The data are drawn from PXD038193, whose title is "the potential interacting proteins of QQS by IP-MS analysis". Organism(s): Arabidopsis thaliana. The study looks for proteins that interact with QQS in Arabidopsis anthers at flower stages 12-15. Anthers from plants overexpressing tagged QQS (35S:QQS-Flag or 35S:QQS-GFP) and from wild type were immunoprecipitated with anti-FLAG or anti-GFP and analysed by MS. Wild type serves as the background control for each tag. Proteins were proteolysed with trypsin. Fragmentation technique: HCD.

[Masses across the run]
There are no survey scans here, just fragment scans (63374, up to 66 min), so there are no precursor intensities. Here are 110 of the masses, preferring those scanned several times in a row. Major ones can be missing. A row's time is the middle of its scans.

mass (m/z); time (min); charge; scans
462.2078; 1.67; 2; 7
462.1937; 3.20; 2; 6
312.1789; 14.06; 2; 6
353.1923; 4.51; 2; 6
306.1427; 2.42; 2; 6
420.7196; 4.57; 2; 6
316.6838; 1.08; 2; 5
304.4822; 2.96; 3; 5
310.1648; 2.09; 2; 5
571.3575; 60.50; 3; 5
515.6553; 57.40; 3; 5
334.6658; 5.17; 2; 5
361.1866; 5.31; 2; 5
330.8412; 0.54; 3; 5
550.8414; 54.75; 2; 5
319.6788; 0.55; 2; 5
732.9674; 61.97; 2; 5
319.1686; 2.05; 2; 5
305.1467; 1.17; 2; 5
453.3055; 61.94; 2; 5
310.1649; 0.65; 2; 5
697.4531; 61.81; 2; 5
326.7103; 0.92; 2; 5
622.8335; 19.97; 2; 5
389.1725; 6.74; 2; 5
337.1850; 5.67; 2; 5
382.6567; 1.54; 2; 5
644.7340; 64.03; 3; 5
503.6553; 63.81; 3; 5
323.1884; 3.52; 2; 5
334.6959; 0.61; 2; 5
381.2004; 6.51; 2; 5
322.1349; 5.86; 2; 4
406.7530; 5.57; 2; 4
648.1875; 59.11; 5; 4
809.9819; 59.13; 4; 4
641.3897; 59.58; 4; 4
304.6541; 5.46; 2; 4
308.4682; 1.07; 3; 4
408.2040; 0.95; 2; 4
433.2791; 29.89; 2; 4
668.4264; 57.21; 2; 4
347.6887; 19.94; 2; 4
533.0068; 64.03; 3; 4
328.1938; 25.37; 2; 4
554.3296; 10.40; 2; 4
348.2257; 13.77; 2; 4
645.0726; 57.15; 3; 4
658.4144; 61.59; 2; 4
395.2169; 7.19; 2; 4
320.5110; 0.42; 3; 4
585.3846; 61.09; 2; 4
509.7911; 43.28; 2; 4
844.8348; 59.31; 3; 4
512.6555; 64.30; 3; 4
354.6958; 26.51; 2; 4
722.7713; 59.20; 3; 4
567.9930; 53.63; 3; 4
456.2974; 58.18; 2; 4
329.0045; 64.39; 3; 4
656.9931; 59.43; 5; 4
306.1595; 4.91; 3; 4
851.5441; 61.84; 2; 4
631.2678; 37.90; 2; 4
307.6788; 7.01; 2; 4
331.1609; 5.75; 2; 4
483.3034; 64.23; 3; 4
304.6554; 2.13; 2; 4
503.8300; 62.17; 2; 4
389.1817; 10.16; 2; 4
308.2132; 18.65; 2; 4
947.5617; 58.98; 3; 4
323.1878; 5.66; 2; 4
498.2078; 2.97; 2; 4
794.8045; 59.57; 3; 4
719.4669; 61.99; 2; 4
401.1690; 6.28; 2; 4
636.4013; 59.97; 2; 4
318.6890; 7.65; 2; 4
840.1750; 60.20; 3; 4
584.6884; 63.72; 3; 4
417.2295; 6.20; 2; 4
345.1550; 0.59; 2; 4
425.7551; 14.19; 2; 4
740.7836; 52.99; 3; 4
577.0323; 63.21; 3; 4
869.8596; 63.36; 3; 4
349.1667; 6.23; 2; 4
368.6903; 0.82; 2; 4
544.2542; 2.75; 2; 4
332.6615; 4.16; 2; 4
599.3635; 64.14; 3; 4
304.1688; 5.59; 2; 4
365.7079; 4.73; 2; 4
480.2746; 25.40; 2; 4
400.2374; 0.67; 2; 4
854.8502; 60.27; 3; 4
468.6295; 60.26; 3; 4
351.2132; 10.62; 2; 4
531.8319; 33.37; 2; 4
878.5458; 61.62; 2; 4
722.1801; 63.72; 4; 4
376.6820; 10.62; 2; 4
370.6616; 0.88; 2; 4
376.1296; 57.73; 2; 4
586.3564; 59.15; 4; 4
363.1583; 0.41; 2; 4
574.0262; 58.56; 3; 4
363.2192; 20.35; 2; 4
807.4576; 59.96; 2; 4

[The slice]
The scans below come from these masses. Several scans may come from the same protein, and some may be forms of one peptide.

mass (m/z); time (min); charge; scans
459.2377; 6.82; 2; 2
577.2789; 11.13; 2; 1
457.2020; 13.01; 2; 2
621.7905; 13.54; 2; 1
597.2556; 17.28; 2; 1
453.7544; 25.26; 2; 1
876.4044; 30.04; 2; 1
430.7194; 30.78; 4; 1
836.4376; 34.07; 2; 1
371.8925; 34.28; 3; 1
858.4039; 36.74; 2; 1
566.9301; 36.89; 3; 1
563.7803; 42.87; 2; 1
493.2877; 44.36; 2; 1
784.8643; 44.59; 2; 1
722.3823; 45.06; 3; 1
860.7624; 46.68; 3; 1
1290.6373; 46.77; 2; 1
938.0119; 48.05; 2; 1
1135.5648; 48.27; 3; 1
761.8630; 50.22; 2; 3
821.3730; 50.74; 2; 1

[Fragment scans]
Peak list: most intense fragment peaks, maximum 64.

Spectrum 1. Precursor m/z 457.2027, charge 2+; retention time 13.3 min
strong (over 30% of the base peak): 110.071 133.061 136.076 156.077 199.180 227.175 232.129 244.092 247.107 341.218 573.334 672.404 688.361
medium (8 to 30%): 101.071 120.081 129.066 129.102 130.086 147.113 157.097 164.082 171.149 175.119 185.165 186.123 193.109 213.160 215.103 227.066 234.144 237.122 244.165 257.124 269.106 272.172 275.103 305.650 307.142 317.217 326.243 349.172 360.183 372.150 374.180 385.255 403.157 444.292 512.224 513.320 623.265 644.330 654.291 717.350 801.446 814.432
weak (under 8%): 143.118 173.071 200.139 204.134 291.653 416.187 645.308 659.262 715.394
Candidate peptides: not identified

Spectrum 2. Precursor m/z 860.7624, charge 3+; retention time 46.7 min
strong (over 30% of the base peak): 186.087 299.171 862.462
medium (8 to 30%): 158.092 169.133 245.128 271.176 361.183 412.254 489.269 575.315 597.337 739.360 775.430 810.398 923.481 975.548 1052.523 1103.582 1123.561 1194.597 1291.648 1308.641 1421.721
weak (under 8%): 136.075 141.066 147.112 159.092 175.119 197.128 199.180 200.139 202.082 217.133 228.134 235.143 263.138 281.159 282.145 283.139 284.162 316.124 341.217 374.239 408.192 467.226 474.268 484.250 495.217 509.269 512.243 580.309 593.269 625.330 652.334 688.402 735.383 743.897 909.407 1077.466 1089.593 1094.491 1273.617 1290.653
Candidate peptides:
#1 NAPFYTTNGGAPVSNNISSLTIGER (0.99)
Identified fragments:
imm(Y) 136.08
a2 158.09
y1 175.12
b2 186.09
b3 283.14
int. PVS 284.16
int. SNN 316.12
y3 361.18
int. PFY 408.19
y4 474.27
int. PVSNN 512.24
y5 575.32
b5 593.27
int. PVSNNI 625.33
y6 688.40
y14-NH3++ 735.38
y14++ 743.90
y7 775.43
y8 862.46
b8 909.41
y9 975.55
b11-NH3 1077.47
y10 1089.59
b11 1094.49
y12 1290.65
y12 isotope 1291.65

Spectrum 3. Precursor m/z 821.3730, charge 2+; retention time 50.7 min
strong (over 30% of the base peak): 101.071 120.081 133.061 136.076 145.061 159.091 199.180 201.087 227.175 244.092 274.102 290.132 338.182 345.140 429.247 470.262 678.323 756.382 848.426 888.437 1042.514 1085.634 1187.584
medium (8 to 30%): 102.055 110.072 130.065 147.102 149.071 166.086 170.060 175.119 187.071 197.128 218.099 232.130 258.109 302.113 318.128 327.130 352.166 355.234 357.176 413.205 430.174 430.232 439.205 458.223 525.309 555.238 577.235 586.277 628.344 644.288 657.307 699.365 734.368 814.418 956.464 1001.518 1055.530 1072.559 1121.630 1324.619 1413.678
Candidate peptides:
#1 WMFDDVGIPQDYR (0.75)
#2 none of these (0.25)
Identified fragments:
imm(Q) 101.07
imm(F) 120.08
imm(Y) 136.08
imm(W) 159.09
y1 175.12
a2 290.13
b2 318.13
y2 338.18
y5 678.32
y7 848.43
y11 1324.62

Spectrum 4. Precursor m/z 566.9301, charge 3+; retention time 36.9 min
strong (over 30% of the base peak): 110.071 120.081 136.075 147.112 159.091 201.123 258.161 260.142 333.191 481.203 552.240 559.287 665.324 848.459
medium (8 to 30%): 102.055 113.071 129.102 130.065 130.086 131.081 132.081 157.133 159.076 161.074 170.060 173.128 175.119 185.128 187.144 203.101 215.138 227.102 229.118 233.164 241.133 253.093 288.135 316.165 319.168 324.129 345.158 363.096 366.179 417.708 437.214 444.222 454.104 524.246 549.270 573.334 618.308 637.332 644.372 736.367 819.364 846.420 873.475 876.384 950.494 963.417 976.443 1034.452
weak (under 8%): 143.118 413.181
Candidate peptides:
#1 DLHDAIASGN[Ammonia-loss]YPEWK (0.70)
#2 none of these (0.30)
Identified fragments:
imm(E) 102.06
imm(H) 110.07
y1-H2O 129.10
y1-NH3 130.09
int. AS-CO 131.08
imm(Y) 136.08
y1 147.11
int. AI-CO 157.13
int. AS 159.08
imm(W) 159.09
int. AI 185.13
a2 201.12
int. PE 227.10
b2 229.12
int. HD 253.09
y2-NH3 316.17
int. HDA 324.13
y2 333.19
b3 366.18
int. PEW 413.18
int. LHDA 437.21
y3-H2O 444.22
b4 481.20
a5 524.25
b5 552.24
y4 559.29
a6 637.33
b6 665.32
b7 736.37
y6 819.36
y7 876.38
y8 963.42
y9 1034.45

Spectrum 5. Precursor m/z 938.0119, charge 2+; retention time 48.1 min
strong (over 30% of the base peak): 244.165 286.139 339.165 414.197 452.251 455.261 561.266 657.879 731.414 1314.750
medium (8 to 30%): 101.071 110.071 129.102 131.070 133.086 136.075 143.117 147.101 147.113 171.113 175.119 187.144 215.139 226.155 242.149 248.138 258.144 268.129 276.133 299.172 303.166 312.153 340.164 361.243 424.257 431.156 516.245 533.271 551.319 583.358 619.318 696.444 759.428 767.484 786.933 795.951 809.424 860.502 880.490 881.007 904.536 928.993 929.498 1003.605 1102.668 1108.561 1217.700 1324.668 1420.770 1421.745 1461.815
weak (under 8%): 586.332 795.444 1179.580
Candidate peptides:
#1 DGIQFPDVVHALKPNPK (0.99)
Identified fragments:
imm(Q) 101.07
imm(H) 110.07
y1-H2O 129.10
int. GI-CO 143.12
y1 147.11
int. GI 171.11
y2-H2O 226.16
int. IQ 242.15
y2 244.17
int. QF-CO 248.14
a3 258.14
b3-H2O 268.13
int. QF 276.13
b3 286.14
int. GIQ 299.17
int. PDV 312.15
b4 414.20
y4 455.26
a5 533.27
b5 561.27
y5 583.36
int. PDVVHA 619.32
y12++ 657.88
y6 696.44
y13++ 731.41
y7 767.48
y14-NH3++ 786.93
y14++ 795.44
y14++ isotope 795.95
y16++ 880.49
y8 904.54
p-H2O++ 928.99
p-NH3++ 929.50
y9 1003.61
y10 1102.67
b11 1179.58
y11 1217.70
y12 1314.75
b13 1420.77
y13 1461.82

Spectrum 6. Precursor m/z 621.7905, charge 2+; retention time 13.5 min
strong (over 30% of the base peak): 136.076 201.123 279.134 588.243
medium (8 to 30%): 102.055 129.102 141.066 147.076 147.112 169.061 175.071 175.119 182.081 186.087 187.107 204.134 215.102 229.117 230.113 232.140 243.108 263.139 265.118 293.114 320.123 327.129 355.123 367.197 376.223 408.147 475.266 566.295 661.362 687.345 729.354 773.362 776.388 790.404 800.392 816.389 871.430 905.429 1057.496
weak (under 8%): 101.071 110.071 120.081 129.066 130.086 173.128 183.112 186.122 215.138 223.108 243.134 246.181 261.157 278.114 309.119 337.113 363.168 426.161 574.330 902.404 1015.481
Candidate peptides:
#1 ANGEAAYAQYGK (0.99)
Identified fragments:
imm(Q) 101.07
imm(E) 102.06
y1-H2O 129.10
y1-NH3 130.09
imm(Y) 136.08
y1 147.11
b2-NH3 169.06
b2 186.09
y2-H2O 186.12
y2-NH3 187.11
y2 204.13
b3 243.11
b4-NH3 355.12
int. YAQ 363.17
y3 367.20
b5-NH3 426.16
y5 566.30
y6 729.35
y7 800.39
y8 871.43
y10 1057.50

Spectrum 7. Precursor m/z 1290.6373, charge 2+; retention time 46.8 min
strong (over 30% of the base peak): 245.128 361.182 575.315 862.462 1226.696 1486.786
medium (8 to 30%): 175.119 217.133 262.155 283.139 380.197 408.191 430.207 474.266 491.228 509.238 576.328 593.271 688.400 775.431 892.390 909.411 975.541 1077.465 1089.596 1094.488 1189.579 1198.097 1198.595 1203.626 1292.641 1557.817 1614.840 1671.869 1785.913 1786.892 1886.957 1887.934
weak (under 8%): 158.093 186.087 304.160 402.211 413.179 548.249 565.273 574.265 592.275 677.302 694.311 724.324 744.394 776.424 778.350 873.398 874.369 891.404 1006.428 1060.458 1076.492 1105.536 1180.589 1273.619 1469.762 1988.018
Same neutral mass as scan 2, in a different charge state and at about the same time. Shared peaks include that scan's y3, y4, y5, y6, y7, y8, y9 and y10.
Candidate peptides:
#1 NAPFYTTNGGAPVSNNISSLTIGER (0.99)
Identified fragments:
a2 158.09
y1 175.12
b2 186.09
int. PF-CO 217.13
int. PF 245.13
b3 283.14
y2 304.16
y3 361.18
a4 402.21
int. PFY 408.19
b4-NH3 413.18
b4 430.21
y4 474.27
int. PFYT 509.24
a5 565.27
y5 575.32
b5 593.27
y6 688.40
b6 694.31
int. PFYTTN 724.32
y7 775.43
y8 862.46
b8-H2O 891.40
b8-NH3 892.39
b8 909.41
y9 975.54
b10-NH3 1006.43
b11-NH3 1077.47
y10 1089.60
b11 1094.49
y23-NH3++ 1189.58
y23++ 1198.10
y23++ isotope 1198.60
y11 1203.63
y14-NH3 1469.76
y14 1486.79
y15 1557.82
y16 1614.84
y17 1671.87
y18 1785.91
y19 1886.96
y20 1988.02

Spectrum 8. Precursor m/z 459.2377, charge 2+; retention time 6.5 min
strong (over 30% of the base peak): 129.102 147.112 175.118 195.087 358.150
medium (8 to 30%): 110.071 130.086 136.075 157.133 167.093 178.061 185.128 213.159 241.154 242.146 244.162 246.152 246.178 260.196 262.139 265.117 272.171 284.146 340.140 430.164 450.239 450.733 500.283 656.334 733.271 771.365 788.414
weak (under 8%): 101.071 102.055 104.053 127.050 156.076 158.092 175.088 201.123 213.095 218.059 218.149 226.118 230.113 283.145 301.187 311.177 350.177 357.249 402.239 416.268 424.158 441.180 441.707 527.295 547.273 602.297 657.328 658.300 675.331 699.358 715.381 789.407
Candidate peptides:
#1 KINGNEDK (0.30)
#2 none of these (0.70)
Identified fragments:
imm(E) 102.06
y1-H2O 129.10
y1-NH3 130.09
y1 147.11
y2 262.14
b5 527.30
b6 656.33
b7 771.37

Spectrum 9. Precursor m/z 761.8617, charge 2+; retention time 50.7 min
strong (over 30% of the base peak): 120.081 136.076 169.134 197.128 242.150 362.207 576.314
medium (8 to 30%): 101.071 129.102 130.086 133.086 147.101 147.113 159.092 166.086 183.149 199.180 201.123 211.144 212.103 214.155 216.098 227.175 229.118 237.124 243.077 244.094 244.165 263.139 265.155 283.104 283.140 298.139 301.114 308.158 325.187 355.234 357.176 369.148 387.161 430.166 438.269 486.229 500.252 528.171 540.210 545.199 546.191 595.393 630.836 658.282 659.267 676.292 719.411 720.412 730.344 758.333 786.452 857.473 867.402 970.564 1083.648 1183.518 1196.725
Candidate peptides:
#1 EGNFDLVGNNTPVF (0.90)
Identified fragments:
imm(F) 120.08
y1 166.09
y2 265.16
b3-H2O 283.10
b3 301.11
y3 362.21
int. GNNT 387.16
b5-H2O 545.20
b6-H2O 658.28
b6-NH3 659.27
b6 676.29
b7-NH3 758.33

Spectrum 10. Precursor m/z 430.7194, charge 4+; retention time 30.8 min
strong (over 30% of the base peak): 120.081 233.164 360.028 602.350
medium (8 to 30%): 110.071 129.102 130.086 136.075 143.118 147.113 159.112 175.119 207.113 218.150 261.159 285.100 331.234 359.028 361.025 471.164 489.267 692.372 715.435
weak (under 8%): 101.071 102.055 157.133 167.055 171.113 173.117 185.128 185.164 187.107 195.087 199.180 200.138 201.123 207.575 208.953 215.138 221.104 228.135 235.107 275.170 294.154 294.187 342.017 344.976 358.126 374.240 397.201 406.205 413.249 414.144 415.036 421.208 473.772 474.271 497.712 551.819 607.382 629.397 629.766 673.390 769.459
Candidate peptides:
#1 HM[Oxidation]EGFGVHTYTLIAK (0.98)
Identified fragments:
imm(E) 102.06
imm(H) 110.07
imm(F) 120.08
y1-H2O 129.10
y1-NH3 130.09
imm(Y) 136.08
y1 147.11
y2-H2O 200.14
y2-NH3 201.12
b3++ 207.58
y2 218.15
b2-CH4SO 221.10
b2 285.10
int. GVH 294.15
y3 331.23
b3 414.14
b4 471.16
y8++ 473.77
b9-H2O++ 497.71
y10++ 551.82
b11-H2O++ 629.77

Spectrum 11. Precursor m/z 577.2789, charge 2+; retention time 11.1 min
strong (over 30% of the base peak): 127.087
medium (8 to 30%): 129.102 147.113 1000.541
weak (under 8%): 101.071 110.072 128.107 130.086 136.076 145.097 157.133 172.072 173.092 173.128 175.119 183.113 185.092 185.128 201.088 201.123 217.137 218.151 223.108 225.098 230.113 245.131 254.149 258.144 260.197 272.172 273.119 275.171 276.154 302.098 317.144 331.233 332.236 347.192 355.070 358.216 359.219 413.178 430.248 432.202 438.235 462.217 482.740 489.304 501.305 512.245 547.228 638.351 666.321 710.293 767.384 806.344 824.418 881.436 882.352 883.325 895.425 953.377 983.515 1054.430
Candidate peptides:
#1 NGTGGESIYGAK (0.99)
Identified fragments:
y1-H2O 129.10
y1-NH3 130.09
imm(Y) 136.08
y1 147.11
b2 172.07
y2-NH3 201.12
y2 218.15
y3-NH3 258.14
b3 273.12
y3 275.17
y4 438.24
y10-H2O++ 482.74
y6 638.35
y8 824.42
y9 881.44

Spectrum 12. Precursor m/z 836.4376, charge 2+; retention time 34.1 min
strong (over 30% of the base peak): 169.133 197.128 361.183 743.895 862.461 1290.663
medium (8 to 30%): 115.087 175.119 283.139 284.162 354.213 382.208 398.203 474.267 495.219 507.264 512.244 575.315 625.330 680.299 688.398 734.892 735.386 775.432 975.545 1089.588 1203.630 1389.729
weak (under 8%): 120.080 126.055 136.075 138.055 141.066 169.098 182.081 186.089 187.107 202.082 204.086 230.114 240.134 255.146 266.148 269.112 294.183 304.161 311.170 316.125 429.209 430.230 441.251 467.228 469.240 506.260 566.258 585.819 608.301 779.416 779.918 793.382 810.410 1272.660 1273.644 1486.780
Against scan 7, this peptide measures about 908.40 Da lighter. The peaks in common include that scan's y5, y6, y7, y8, y9, y10, y11 and y14. Shifted by that mass, divided by the ion's charge: that scan's b11 to 186.09 (b3 here), y23++ to 743.90 (y14++ here).
Candidate peptides:
#1 GGAPVSNNISSLTIGER (0.99)
Identified fragments:
int. AP 169.10
int. PV-CO 169.13
y1 175.12
b3 186.09
int. VS 187.11
int. PV 197.13
int. SN 202.08
a4 255.15
int. PVS-H2O 266.15
b4 283.14
int. PVS 284.16
y2 304.16
int. SNN 316.13
a5 354.21
y3 361.18
b5 382.21
int. PVSN 398.20
int. SNNI 429.21
b6 469.24
y4 474.27
int. PVSNN 512.24
b7-NH3 566.26
y5 575.32
int. PVSNNI 625.33
b8-NH3 680.30
y6 688.40
y14-H2O++ 734.89
y14-NH3++ 735.39
y14++ 743.90
y7 775.43
y15++ 779.42
y15++ isotope 779.92
b9-NH3 793.38
b9 810.41
y8 862.46
y9 975.55
y10 1089.59
y11 1203.63
y12-H2O 1272.66
y12-NH3 1273.64
y12 1290.66
y13 1389.73
y14 1486.78

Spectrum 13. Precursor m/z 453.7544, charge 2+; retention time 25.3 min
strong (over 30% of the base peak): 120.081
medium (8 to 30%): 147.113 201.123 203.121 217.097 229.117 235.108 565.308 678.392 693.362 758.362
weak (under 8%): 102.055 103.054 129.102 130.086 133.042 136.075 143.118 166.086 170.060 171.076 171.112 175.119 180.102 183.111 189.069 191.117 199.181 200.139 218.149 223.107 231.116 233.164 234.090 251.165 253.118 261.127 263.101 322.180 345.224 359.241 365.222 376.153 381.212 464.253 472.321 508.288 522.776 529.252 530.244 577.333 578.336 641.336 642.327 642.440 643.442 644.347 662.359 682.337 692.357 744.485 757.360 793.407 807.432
Candidate peptides:
#1 VELGYGIR (0.99)
Identified fragments:
imm(E) 102.06
imm(Y) 136.08
y1 175.12
a2 201.12
b2 229.12
y3 345.22
b4-H2O 381.21
y4 508.29
y5 565.31
y6 678.39
y7 807.43

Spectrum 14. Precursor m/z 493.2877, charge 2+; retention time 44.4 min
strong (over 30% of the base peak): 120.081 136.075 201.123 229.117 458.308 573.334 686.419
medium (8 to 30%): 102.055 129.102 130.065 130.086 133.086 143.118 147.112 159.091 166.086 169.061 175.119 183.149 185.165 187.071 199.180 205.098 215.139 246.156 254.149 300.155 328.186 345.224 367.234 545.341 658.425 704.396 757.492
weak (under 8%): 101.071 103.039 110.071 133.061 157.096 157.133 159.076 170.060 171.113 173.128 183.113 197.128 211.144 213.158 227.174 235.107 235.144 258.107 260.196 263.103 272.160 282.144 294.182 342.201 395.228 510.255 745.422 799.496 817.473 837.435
Candidate peptides:
#1 EGLIDLVAR (0.99)
Identified fragments:
a1 102.06
a2 159.08
b2-H2O 169.06
y1 175.12
b2 187.07
y2 246.16
a3 272.16
b3-H2O 282.14
b3 300.16
int. DLV 328.19
int. LID 342.20
y3 345.22
b4-H2O 395.23
y4 458.31
b5-H2O 510.26
y5 573.33
y6 686.42
y7 799.50

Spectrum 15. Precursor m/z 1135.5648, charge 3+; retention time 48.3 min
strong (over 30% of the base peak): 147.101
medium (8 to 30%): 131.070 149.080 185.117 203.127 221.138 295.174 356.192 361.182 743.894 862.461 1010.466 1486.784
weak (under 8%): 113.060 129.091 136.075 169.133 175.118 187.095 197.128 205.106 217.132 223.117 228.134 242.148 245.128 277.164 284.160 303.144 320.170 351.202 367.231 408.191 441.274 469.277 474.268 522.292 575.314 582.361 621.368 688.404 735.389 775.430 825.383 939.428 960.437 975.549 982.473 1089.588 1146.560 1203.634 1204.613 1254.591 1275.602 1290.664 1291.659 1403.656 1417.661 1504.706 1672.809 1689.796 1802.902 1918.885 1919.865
Relative to scan 2, the neutral mass is about 824.41 Da heavier. The peaks in common include scan 2's y5, y6, y7, y8, y9, y10, y12 and y14++. Moved by the same mass: that scan's b5 to 1417.66 (b12 here), b11 to 1918.89 (b18 here).
Candidate peptides:
#1 YRPSSAYNAPFYTTNGGAPVSNNISSLTIGER (0.90)
Identified fragments:
imm(Y) 136.08
y1 175.12
int. PVS 284.16
b2-NH3 303.14
b2 320.17
y3 361.18
int. PFY 408.19
y4 474.27
y5 575.31
y6 688.40
y14-NH3++ 735.39
y14++ 743.89
y7 775.43
b7 825.38
y8 862.46
b8 939.43
y9 975.55
a9 982.47
b9 1010.47
y10 1089.59
y11 1203.63
b11 1254.59
y12 1290.66
y12 isotope 1291.66
b12 1417.66
y14 1486.78
b18 1918.89

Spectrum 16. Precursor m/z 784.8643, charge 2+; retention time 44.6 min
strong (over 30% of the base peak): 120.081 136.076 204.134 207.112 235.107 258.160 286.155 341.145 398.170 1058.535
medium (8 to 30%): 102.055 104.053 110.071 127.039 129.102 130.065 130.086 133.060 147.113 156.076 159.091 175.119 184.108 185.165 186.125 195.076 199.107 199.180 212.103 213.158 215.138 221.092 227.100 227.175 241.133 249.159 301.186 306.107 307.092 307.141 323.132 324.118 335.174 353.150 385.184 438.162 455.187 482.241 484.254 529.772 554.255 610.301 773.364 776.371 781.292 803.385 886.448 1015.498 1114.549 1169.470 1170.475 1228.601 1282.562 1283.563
Candidate peptides:
#1 WVLTTWTDEEC[Carbamidomethyl]K via the M+1 peak (0.65)
#2 none of these (0.35)
Identified fragments:
imm(E) 102.06
y1-H2O 129.10
y1-NH3 130.09
y1 147.11
imm(W) 159.09
a2 258.16
b2 286.16
y2 307.14
y6 781.29
y9 1169.47
y9 isotope 1170.48
y10 1282.56
y10 isotope 1283.56

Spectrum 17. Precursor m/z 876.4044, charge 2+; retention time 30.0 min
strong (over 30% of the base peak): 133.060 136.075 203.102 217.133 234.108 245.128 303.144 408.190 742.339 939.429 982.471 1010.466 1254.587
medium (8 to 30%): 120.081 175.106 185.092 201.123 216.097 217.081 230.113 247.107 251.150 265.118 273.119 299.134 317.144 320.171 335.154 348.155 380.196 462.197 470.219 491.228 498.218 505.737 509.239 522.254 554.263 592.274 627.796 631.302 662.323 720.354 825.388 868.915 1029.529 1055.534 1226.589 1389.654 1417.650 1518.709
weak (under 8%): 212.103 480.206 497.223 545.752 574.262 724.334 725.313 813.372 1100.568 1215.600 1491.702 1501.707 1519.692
Relative to scan 15, this peptide measures about 1652.88 Da lighter. The peaks in common include that scan's b2, b7, b8, b9, b11 and b12.
Candidate peptides:
#1 YRPSSAYNAPFYTTN (0.99)
Identified fragments:
imm(F) 120.08
y1 133.06
imm(Y) 136.08
int. TT-CO 175.11
int. PS 185.09
int. TT 203.10
y2-H2O 216.10
y2-NH3 217.08
int. PF-CO 217.13
y2 234.11
int. PF 245.13
int. YT-H2O 247.11
int. YT 265.12
b2-NH3 303.14
y3-H2O 317.14
b2 320.17
y3 335.15
int. PFY 408.19
b8++ 470.22
y4-H2O 480.21
b9-NH3++ 497.22
y4 498.22
b9++ 505.74
int. PFYT 509.24
b10-NH3++ 545.75
b10++ 554.26
b5-NH3 574.26
b11++ 627.80
b6 662.32
y6-H2O 724.33
y6-NH3 725.31
y6 742.34
y7 813.37
b7 825.39
b8 939.43
a9 982.47
b9 1010.47
a11 1226.59
b11 1254.59
a12 1389.65
b12 1417.65
b13 1518.71

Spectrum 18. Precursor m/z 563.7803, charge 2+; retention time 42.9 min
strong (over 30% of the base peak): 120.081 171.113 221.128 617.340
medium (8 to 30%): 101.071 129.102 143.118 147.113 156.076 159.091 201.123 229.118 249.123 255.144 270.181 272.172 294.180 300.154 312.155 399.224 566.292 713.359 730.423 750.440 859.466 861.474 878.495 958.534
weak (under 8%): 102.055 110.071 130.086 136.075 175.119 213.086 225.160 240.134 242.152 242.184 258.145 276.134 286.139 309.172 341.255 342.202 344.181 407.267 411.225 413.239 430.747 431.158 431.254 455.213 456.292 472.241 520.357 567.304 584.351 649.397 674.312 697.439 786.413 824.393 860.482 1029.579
Against scan 5, the neutral mass is about 748.46 Da lighter. The peaks in common include scan 5's b3. Moved by the same mass: that scan's y8 to 156.08 (y1 here), y9 to 255.14 (y2 here), y12 to 566.29 (y5 here), y13 to 713.36 (y6 here).
Candidate peptides:
#1 DGIQFPDVVH (0.85)
#2 none of these (0.15)
Identified fragments:
imm(Q) 101.07
imm(H) 110.07
imm(F) 120.08
y1 156.08
y2 255.14
a3 258.15
b3 286.14
y5 566.29
y6 713.36
y7-NH3 824.39

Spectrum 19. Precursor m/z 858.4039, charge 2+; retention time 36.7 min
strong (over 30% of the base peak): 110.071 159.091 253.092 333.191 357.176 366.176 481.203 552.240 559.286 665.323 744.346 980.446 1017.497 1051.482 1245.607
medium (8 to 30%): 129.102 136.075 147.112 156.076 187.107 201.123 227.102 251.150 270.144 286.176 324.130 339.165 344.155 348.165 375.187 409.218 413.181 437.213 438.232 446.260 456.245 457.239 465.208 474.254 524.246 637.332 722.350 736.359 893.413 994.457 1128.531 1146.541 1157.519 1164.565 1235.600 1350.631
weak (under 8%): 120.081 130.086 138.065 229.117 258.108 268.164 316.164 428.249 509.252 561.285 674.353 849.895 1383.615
Candidate peptides:
#1 DLHDAIASGNYPEWK (0.99)
Identified fragments:
imm(H) 110.07
y1-H2O 129.10
y1-NH3 130.09
imm(Y) 136.08
y1 147.11
imm(W) 159.09
a2 201.12
int. PE 227.10
b2 229.12
int. LH 251.15
int. HD 253.09
y2-NH3 316.16
int. HDA 324.13
y2 333.19
b3-H2O 348.17
b3 366.18
int. PEW 413.18
int. LHDA 437.21
b4 481.20
a5 524.25
b5 552.24
y4 559.29
a6 637.33
b6 665.32
y5 722.35
b7 736.36
y13++ 744.35
p-NH3++ 849.90
y7 893.41
y8 980.45
b10 994.46
y9 1051.48
b11 1157.52
y10 1164.57
y11 1235.60
y12 1350.63
b13 1383.62

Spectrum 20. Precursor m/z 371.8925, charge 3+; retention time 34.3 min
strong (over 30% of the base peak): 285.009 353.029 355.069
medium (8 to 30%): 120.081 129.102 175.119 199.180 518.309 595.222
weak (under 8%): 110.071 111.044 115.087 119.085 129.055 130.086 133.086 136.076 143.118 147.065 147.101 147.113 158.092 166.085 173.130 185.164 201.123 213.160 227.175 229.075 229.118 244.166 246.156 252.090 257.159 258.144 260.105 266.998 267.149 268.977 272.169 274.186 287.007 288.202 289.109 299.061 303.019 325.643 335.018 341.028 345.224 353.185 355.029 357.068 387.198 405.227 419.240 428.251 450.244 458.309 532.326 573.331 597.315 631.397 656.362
Compared with scan 14, the neutral mass is about 128.09 Da heavier. The peaks in common include scan 14's y1, y2, y3, y4 and y5. Moved by the same mass: scan 14's b3 to 428.25 (b4 here).
Candidate peptides:
#1 KEGLIDLVAR (0.90)
Identified fragments:
y1-NH3 158.09
y1 175.12
y2 246.16
b2 258.14
y3 345.22
b4 428.25
y4 458.31
y5 573.33
b6 656.36

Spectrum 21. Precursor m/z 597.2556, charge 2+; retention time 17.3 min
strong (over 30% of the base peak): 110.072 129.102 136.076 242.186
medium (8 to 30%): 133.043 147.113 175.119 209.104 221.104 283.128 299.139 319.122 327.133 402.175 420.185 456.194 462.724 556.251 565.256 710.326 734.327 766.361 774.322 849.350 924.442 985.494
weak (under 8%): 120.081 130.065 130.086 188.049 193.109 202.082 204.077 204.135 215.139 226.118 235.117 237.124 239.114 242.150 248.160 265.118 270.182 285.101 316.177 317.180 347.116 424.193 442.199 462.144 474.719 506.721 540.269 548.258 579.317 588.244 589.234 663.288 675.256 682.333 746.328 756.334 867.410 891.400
Candidate peptides:
#1 HM[Oxidation]EGFGVHTY (0.98)
Identified fragments:
imm(H) 110.07
imm(F) 120.08
imm(Y) 136.08
b2-CH4SO 221.10
y2-H2O 265.12
y2 283.13
b2 285.10
y3-H2O 402.18
y3 420.19
b8++ 456.19
b9++ 506.72
p-CH4SO++ 565.26
p-H2O++ 588.24
b6 675.26
b7-CH4SO 710.33
a7 746.33
b7 774.32
y8-H2O 891.40

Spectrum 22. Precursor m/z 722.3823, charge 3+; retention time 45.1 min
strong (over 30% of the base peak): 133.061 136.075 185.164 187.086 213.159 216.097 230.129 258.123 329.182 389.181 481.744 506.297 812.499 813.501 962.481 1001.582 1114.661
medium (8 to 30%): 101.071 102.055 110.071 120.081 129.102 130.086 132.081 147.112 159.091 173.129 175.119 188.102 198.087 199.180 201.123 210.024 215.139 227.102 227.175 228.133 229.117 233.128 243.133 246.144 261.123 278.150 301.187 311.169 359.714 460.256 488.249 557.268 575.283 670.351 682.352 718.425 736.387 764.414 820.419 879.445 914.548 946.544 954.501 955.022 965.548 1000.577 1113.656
Candidate peptides:
#1 AWPLVHTAVVEPETEPYVK (0.75)
#2 none of these (0.25)
Identified fragments:
imm(E) 102.06
imm(H) 110.07
y1-H2O 129.10
y1-NH3 130.09
imm(Y) 136.08
y1 147.11
imm(W) 159.09
a2 230.13
b2 258.12
y8++ 481.74
y4 506.30
y6 736.39
y17++ 954.50
y8 962.48

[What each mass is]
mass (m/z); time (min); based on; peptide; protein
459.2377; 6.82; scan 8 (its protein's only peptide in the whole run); KINGNEDK (only a guess); SMXL3, if the peptide is right (rests on one peptide)
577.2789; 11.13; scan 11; NGTGGESIYGAK; CYP19-2 (or a close relative)
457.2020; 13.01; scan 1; unlabelled; -
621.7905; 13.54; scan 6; ANGEAAYAQYGK; NANMT1
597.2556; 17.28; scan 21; HM[Oxidation]EGFGVHTY; CAT3
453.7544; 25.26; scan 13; VELGYGIR; hypothetical protein (A0A7G2EJC8)
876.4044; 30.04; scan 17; YRPSSAYNAPFYTTN; CAT3
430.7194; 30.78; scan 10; HM[Oxidation]EGFGVHTYTLIAK; CAT3
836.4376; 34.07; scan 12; GGAPVSNNISSLTIGER; CAT3
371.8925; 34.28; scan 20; KEGLIDLVAR; hypothetical protein (A0A7G2EJC8)
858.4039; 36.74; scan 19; DLHDAIASGNYPEWK; CAT3
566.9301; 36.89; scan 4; DLHDAIASGN[Ammonia-loss]YPEWK (uncertain); CAT3, if the peptide is right
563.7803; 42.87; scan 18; DGIQFPDVVH; CAT3
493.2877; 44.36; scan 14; EGLIDLVAR; hypothetical protein (A0A7G2EJC8)
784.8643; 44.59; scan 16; WVLTTWTDEEC[Carbamidomethyl]K via the M+1 peak (uncertain); NANMT1, if the peptide is right
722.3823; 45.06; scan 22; AWPLVHTAVVEPETEPYVK (uncertain); NANMT1, if the peptide is right
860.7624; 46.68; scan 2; NAPFYTTNGGAPVSNNISSLTIGER; CAT3
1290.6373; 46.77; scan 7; NAPFYTTNGGAPVSNNISSLTIGER; CAT3
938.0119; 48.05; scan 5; DGIQFPDVVHALKPNPK; CAT3
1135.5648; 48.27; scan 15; YRPSSAYNAPFYTTNGGAPVSNNISSLTIGER; CAT3
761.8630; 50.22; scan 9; EGNFDLVGNNTPVF; CAT3
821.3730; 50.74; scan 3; WMFDDVGIPQDYR (uncertain); CAT3, if the peptide is right

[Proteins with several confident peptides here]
- Scans 2, 5, 7, 9, 10, 12, 15, 17, 18, 19 and 21: 10 peptides of Catalase-3 (CAT3, Q42547). These scans cover residues 6-37, 130-143, 147-163, 201-215 and 254-268 of its 492 residues. Scans 3 and 4 may belong here too.
- Scans 13, 14 and 20: 3 peptides of hypothetical protein (AT9943_LOCUS11421, A0A7G2EJC8). These scans cover residues 637-646 and 667-674 of its 760 residues.